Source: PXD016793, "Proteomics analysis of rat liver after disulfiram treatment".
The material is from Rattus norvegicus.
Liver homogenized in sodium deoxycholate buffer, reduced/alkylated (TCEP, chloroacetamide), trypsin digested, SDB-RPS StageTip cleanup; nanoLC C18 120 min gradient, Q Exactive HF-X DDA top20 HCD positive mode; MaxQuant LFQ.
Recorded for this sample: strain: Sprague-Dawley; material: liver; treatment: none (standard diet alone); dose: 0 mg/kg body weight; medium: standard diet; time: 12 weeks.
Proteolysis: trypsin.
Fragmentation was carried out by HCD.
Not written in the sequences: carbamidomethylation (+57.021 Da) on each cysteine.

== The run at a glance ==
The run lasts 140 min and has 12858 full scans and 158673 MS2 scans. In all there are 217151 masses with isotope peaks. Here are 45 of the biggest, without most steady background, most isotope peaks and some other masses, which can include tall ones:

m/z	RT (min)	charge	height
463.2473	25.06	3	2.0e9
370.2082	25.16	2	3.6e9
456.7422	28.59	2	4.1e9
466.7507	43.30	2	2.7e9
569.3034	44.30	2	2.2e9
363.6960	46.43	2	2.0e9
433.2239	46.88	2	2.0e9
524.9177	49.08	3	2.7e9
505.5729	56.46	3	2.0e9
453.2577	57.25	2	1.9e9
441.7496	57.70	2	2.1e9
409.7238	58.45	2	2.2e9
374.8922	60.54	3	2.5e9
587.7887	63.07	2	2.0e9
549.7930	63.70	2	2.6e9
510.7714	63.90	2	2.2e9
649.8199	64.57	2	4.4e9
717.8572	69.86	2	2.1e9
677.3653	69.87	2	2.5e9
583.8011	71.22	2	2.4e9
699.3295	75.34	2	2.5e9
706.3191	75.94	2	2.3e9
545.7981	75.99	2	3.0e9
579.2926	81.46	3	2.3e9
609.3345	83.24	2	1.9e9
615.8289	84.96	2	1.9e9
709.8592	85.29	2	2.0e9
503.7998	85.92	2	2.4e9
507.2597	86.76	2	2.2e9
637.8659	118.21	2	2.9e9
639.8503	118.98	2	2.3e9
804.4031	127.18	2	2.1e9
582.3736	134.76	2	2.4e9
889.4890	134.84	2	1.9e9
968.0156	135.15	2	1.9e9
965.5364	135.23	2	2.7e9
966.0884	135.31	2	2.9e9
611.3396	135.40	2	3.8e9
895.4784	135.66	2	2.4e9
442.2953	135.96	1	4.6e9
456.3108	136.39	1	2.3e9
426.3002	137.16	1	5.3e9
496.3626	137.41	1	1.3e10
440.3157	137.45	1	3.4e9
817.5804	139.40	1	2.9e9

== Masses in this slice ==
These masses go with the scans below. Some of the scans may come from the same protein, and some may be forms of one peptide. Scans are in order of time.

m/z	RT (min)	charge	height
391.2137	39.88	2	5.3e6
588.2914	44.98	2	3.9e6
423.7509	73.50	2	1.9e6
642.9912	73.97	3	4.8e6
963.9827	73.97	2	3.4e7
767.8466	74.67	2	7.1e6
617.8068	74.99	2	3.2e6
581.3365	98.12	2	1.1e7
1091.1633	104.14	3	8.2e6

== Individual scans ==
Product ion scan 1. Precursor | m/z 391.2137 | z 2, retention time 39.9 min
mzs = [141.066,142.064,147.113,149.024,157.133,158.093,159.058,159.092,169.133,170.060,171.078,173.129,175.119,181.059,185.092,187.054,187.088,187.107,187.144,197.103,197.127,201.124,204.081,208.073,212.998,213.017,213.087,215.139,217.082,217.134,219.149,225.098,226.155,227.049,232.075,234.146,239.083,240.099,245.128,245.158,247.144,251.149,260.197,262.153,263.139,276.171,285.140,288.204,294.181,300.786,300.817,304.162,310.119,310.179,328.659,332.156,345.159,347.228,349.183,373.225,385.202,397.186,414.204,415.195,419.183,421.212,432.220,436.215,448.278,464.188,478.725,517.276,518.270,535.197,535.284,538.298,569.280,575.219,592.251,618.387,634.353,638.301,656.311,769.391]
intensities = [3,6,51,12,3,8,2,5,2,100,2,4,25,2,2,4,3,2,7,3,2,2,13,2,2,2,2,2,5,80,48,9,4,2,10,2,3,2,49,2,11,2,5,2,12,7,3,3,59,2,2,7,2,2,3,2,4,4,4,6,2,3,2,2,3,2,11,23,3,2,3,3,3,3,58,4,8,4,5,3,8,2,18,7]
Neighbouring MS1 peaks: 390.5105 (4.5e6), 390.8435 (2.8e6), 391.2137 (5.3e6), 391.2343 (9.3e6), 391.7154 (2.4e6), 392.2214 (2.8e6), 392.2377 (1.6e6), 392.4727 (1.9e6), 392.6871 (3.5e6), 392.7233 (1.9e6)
Fragment assignments: 535.284: y5; 219.149: a2; 175.119: y1; 436.215: y4; 247.144: b2; 158.093: y1-NH3; 634.353: y6; 349.183: y3; 517.276: y5-H2O; 262.153: y2; 332.156: y3-NH3
Matches:
#1 FVVSSSR, 99%

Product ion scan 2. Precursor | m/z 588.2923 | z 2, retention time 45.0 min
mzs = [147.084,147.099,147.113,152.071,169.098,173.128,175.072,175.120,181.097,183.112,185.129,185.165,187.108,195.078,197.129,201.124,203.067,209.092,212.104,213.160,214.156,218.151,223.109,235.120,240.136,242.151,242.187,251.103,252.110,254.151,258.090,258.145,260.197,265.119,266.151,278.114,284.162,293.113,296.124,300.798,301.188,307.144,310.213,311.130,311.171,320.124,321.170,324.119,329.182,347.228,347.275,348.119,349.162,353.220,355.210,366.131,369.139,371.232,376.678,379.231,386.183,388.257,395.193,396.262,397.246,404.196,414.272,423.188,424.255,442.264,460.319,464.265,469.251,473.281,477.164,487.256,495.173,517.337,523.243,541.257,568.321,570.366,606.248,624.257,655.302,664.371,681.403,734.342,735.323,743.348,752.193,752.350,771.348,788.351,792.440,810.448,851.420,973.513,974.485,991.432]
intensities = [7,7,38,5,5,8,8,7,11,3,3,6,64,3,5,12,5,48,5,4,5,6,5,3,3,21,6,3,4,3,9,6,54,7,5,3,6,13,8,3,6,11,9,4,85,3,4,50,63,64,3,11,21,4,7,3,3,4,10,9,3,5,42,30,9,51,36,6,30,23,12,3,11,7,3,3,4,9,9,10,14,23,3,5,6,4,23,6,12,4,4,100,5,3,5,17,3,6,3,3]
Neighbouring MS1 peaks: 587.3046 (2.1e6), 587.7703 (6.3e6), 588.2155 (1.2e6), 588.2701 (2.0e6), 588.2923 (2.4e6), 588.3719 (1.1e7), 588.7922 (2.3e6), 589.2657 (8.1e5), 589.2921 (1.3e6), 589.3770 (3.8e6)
Fragment assignments: 147.113: y1; 681.403: y6; 810.448: y7; 568.321: y5; 201.124: y2-NH3; 348.119: b3-H2O; 469.251: y4; 175.072: a2; 355.210: y3; 218.151: y2; 973.513: y8; 792.440: y7-H2O; 203.067: b2; 495.173: b4; 664.371: y6-NH3; 477.164: b4-H2O; 366.131: b3; 487.256: y8++
Matches:
#1 DSYELVNHAK, 90%

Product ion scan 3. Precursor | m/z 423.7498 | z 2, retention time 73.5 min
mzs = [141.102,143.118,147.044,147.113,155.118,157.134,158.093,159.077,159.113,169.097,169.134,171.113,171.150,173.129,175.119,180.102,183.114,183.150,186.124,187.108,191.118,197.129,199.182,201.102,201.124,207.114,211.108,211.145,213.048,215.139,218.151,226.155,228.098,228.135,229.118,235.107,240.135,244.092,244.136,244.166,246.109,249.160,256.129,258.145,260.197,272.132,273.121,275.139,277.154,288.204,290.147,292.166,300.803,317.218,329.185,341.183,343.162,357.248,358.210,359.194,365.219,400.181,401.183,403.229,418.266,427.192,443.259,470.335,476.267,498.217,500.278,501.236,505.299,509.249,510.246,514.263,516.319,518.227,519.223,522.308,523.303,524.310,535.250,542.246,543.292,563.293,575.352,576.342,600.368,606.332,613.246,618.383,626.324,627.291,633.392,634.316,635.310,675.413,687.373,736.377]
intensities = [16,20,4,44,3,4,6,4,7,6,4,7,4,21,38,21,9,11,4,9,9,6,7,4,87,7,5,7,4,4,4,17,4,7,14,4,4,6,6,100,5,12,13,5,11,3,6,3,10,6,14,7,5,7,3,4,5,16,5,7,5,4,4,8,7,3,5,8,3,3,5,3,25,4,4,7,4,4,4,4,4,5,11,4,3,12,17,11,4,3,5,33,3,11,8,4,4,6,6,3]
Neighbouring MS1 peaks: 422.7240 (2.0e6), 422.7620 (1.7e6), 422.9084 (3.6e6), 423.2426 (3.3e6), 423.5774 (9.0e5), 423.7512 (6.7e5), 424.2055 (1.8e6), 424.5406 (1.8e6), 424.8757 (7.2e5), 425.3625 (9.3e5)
Fragment assignments: 201.124: a2; 147.113: y1; 618.383: y6; 505.299: y5; 229.118: b2; 260.197: y2; 359.194: int(ISTG); 418.266: y4; 317.218: y3; 246.109: int(STG); 211.108: b2-H2O; 228.098: int(STG-H2O); 600.368: y6-H2O
Matches:
#1 DLISTGIK, 98%
Likely co-fragmented peptide: YKQDVYLLPK (3+, m/z 422.91): 244.166: y2; 292.166: b2; 357.248: y3; 470.335: y4; 535.250: b4; 633.392: y5; 634.316: b5

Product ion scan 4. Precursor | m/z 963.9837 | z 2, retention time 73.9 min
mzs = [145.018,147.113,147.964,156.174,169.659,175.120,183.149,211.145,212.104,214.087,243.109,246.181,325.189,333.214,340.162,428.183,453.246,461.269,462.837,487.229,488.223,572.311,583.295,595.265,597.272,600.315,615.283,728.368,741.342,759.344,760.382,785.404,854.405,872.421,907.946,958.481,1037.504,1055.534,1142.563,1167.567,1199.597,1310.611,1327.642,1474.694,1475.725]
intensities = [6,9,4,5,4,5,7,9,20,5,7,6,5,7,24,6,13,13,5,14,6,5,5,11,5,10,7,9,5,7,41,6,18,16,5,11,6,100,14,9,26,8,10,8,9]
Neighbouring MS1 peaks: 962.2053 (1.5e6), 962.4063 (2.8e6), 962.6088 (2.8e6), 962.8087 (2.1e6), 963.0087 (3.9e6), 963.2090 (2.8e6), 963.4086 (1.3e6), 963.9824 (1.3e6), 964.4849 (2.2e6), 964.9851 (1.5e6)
Fragment assignments: 1055.534: y10; 760.382: y7; 1199.597: y12; 340.162: int(PNQ); 212.104: int(PN); 854.405: b8-H2O; 872.421: b8; 1142.563: y11; 487.229: int(PNQF); 453.246: b4; 461.269: y4; 958.481: y9; 600.315: b5; 1327.642: y13; 147.113: y1; 1167.567: b11; 728.368: b6; 211.145: b2; 1310.611: y13-NH3; 1474.694: y14; 615.283: int(PNQFQ); 243.109: int(NQ); 183.149: a2; 333.214: y3; 785.404: b7; 246.181: y2; 583.295: b5-NH3; 325.189: b3
Matches:
#1 IPNQFQGSPPTPSDQSVK, 99%

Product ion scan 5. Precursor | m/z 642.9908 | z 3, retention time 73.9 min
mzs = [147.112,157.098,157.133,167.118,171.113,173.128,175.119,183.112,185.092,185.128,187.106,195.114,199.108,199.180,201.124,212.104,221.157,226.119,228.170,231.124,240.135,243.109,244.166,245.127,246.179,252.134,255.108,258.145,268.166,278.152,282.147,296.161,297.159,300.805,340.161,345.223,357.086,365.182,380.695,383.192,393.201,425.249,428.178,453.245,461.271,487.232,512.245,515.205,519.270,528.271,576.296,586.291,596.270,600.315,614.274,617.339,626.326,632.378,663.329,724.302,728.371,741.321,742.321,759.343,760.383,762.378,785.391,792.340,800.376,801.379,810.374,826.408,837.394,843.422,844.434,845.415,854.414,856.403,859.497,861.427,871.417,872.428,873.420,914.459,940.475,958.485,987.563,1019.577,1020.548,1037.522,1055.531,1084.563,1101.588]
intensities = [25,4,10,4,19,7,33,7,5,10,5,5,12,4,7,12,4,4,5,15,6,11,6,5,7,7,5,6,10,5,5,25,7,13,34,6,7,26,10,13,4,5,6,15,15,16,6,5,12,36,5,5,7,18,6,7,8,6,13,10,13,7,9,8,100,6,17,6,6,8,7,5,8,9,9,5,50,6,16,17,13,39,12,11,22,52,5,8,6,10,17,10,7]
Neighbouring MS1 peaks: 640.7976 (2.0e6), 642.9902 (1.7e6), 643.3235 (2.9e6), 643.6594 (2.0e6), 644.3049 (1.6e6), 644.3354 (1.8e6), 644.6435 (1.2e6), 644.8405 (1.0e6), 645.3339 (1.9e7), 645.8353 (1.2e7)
The same neutral mass as scan 4, in a different charge state and at about the same time. Recurring here: that scan's b7, b8, y1, y2, y4, y7, y9 and y10.
Fragment assignments: 760.383: y7; 958.485: y9; 854.414: b8-H2O; 872.428: b8; 528.271: y10++; 340.161: int(PNQ); 147.112: y1; 296.161: int(PPT); 940.475: y9-H2O; 171.113: int(PT-CO); 600.315: b5; 861.427: y8; 785.391: b7; 1055.531: y10; 487.232: int(PNQF); 453.245: b4; 461.271: y4; 728.371: b6; 663.329: y6; 383.192: int(SPPT); 199.108: int(PT); 519.270: y10-H2O++; 212.104: int(PN); 243.109: int(NQ); 1037.522: y10-H2O; 380.695: y7++; 844.434: a8; 843.422: y8-H2O; 246.179: y2; 428.178: int(PSDQ); 614.274: int(PSDQSV); 195.114: int(PP); 515.205: int(PSDQS); 187.106: int(SV); 576.296: y5; 228.170: y2-H2O; 185.092: int(SP); 278.152: int(PPT-H2O); 425.249: a4; 167.118: int(PP-CO); 157.098: int(SP-CO)
Matches:
#1 IPNQFQGSPPTPSDQSVK, 98%

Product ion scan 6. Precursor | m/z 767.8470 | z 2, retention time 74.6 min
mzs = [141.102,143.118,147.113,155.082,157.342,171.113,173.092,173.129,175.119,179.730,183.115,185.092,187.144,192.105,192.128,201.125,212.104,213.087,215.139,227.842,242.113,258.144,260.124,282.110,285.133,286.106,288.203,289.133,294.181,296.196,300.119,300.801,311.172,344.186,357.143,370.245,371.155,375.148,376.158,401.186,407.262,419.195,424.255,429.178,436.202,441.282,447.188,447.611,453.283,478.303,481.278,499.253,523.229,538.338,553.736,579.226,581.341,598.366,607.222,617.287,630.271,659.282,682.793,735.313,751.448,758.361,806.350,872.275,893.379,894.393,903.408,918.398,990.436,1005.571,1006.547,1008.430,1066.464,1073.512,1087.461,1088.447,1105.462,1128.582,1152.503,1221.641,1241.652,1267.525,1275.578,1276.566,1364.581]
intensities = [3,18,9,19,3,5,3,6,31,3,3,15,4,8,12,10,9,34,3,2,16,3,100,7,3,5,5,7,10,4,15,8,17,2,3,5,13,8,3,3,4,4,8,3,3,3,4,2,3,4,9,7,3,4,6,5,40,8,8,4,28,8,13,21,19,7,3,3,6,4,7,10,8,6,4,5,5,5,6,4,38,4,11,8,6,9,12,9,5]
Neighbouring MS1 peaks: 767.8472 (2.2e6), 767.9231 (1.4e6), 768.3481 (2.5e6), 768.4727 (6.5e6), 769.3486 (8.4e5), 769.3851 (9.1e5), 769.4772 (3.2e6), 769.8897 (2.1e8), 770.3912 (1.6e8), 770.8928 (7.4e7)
Fragment assignments: 260.124: y3; 630.271: y7; 735.313: int(PDSFCK); 143.118: a2; 242.113: y3-H2O; 300.119: int(PDS); 682.793: y13++; 371.155: int(PASD); 1275.578: b12; 1152.503: y11; 918.398: y9; 1267.525: y12; 607.222: int(PDSFC); 375.148: y4; 758.361: y8; 282.110: int(PDS-H2O); 171.113: b2; 1364.581: y13; 1073.512: b10; 617.287: b6; 447.188: int(PDSF); 357.143: y4-H2O; 523.229: int(SFCK); 436.202: int(FCK)
Matches:
#1 GLPDSFCKPASDPGS, 99%
Likely co-fragmented peptide: VTLSEGPHHVALFK (2+, m/z 767.92): 147.113: y1; 201.125: b2; 294.181: y2; 407.262: y3; 478.303: y4; 1128.582: b11; 1221.641: y11

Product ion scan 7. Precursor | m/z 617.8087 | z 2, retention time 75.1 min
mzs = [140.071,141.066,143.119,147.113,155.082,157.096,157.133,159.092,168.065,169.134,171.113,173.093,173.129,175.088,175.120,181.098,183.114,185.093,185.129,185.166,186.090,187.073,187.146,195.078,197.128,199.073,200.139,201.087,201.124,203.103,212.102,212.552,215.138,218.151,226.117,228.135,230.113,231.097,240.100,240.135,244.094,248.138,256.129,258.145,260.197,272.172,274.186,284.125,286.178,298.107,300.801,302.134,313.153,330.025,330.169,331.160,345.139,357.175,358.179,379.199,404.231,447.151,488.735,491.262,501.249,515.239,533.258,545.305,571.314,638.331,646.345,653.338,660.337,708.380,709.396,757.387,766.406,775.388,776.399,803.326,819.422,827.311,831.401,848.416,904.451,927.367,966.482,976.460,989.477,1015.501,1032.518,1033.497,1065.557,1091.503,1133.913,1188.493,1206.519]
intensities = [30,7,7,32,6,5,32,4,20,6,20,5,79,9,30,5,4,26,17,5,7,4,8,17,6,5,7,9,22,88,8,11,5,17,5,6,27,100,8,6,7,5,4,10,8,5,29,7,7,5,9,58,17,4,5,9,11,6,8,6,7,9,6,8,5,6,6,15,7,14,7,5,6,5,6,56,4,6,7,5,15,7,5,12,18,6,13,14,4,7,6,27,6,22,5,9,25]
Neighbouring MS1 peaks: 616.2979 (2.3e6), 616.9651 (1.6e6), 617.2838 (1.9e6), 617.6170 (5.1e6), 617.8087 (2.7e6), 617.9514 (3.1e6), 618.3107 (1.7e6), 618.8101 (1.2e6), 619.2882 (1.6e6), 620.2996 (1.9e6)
Fragment assignments: 203.103: b2; 757.387: y7; 175.120: y1; 274.186: y2; 185.093: b2-H2O; 904.451: y8; 313.153: b3-H2O; 545.305: y5; 331.160: b3; 1015.501: y9-NH3; 660.337: y6; 1032.518: y9; 379.199: y7++
Matches:
#1 TTQFPDGVDVR, 99%

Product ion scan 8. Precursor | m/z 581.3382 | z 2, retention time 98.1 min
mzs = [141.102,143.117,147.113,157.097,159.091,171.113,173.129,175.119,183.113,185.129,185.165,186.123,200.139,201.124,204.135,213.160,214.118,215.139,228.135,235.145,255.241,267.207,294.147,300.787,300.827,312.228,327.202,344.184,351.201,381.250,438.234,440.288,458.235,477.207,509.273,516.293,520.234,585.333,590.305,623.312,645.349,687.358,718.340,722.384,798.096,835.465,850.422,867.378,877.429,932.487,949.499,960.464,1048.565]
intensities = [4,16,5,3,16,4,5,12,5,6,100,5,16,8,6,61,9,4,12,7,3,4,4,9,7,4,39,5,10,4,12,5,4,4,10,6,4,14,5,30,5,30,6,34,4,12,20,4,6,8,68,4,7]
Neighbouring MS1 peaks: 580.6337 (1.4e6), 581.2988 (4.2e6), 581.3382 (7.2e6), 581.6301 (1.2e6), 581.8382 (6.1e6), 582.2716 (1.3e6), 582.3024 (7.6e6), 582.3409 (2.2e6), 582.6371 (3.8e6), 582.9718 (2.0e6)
Fragment assignments: 185.165: a2; 949.499: y9; 213.160: b2; 327.202: b3; 722.384: y7; 623.312: y6; 200.139: int(NL-CO); 835.465: y8; 228.135: int(NL); 438.234: y4; 351.201: y3; 509.273: y5; 214.118: int(VN); 932.487: y9-NH3; 1048.565: y10; 204.135: y2; 147.113: y1; 440.288: b4; 186.123: y2-H2O
Matches:
#1 LVNLVNASFGK, 99%

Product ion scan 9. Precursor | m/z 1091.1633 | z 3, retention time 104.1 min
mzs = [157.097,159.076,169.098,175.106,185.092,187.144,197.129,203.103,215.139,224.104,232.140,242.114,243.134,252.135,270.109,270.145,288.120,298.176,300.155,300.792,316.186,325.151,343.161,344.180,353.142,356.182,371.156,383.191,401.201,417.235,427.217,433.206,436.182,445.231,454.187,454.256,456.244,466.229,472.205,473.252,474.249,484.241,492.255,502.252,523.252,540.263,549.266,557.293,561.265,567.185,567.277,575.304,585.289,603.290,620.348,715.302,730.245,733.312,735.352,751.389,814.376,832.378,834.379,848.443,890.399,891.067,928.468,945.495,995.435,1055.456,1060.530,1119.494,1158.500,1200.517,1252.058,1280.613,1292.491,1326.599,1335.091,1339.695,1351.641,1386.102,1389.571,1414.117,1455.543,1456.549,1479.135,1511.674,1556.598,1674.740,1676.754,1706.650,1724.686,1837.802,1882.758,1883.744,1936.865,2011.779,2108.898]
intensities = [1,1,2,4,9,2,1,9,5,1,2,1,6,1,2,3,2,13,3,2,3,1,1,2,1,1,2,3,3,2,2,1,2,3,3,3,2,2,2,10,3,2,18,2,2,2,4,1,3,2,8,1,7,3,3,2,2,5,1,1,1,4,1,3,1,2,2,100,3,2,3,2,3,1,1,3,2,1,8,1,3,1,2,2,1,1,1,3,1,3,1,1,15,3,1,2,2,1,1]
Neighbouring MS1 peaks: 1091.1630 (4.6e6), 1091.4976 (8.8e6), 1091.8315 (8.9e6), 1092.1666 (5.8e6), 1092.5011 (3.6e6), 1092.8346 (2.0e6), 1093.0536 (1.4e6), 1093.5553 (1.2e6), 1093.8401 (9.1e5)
Fragment assignments: 945.495: y8; 492.255: y4; 298.176: b3-H2O; 473.252: y8++; 185.092: b2-H2O; 203.103: b2; 1335.091: y23++; 585.289: b6-H2O; 243.134: int(LE); 215.139: int(TL); 175.106: a2; 848.443: y7; 620.348: y5; 1280.613: y11; 1511.674: y13; 270.145: int(TPA); 1674.740: y14; 401.201: int(TLEG); 474.249: y4-H2O; 1837.802: y15; 445.231: b4; 1351.641: y12; 300.155: int(LEG); 603.290: b6; 1060.530: y9; 561.265: int(PATYQ); 316.186: b3; 187.144: int(TL-CO); 484.241: b5-H2O; 270.109: int(EGT-H2O); 928.468: y8-NH3; 427.217: b4-H2O; 417.235: a4; 1936.865: y16; 1414.117: y25++; 232.140: y2; 288.120: int(EGT); 344.180: int(TLE); 502.252: b5; 169.098: int(PA); 2108.898: y18; 575.304: a6; 433.206: int(PATY); 159.076: int(GT); 252.135: int(TPA-H2O); 197.129: int(TL-H2O); 751.389: y6; 1200.517: y20++
Matches:
#1 TTLEGTPATYQGDVYYCAGYDPPMKPYGR, 99%

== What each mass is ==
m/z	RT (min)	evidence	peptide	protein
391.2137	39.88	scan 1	FVVSSSR	Nags
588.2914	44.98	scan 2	DSYELVNHAK	Nags
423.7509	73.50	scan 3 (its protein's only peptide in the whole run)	DLISTGIK	Ahsp (rests on one peptide)
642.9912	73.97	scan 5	IPNQFQGSPPTPSDQSVK	Hebp1
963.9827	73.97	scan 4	IPNQFQGSPPTPSDQSVK	Hebp1
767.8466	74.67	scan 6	GLPDSFCKPASDPGS	Nags
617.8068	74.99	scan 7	TTQFPDGVDVR	Pla2g15
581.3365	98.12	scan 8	LVNLVNASFGK	Nags
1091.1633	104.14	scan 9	TTLEGTPATYQGDVYYCAGYDPPMKPYGR	Hebp1

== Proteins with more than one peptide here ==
- Scans 1, 2, 6 and 8: 4 peptides of N-acetylglutamate synthase (Nags, D4A904). These scans cover residues 441-451, 495-501 and 560-584 of its 584 residues.
- Scans 4, 5 and 9: 2 peptides of Heme-binding protein 1 (Hebp1, A0A9K3Y6Z3). These scans cover residues 104-121 and 153-181 of its 190 residues.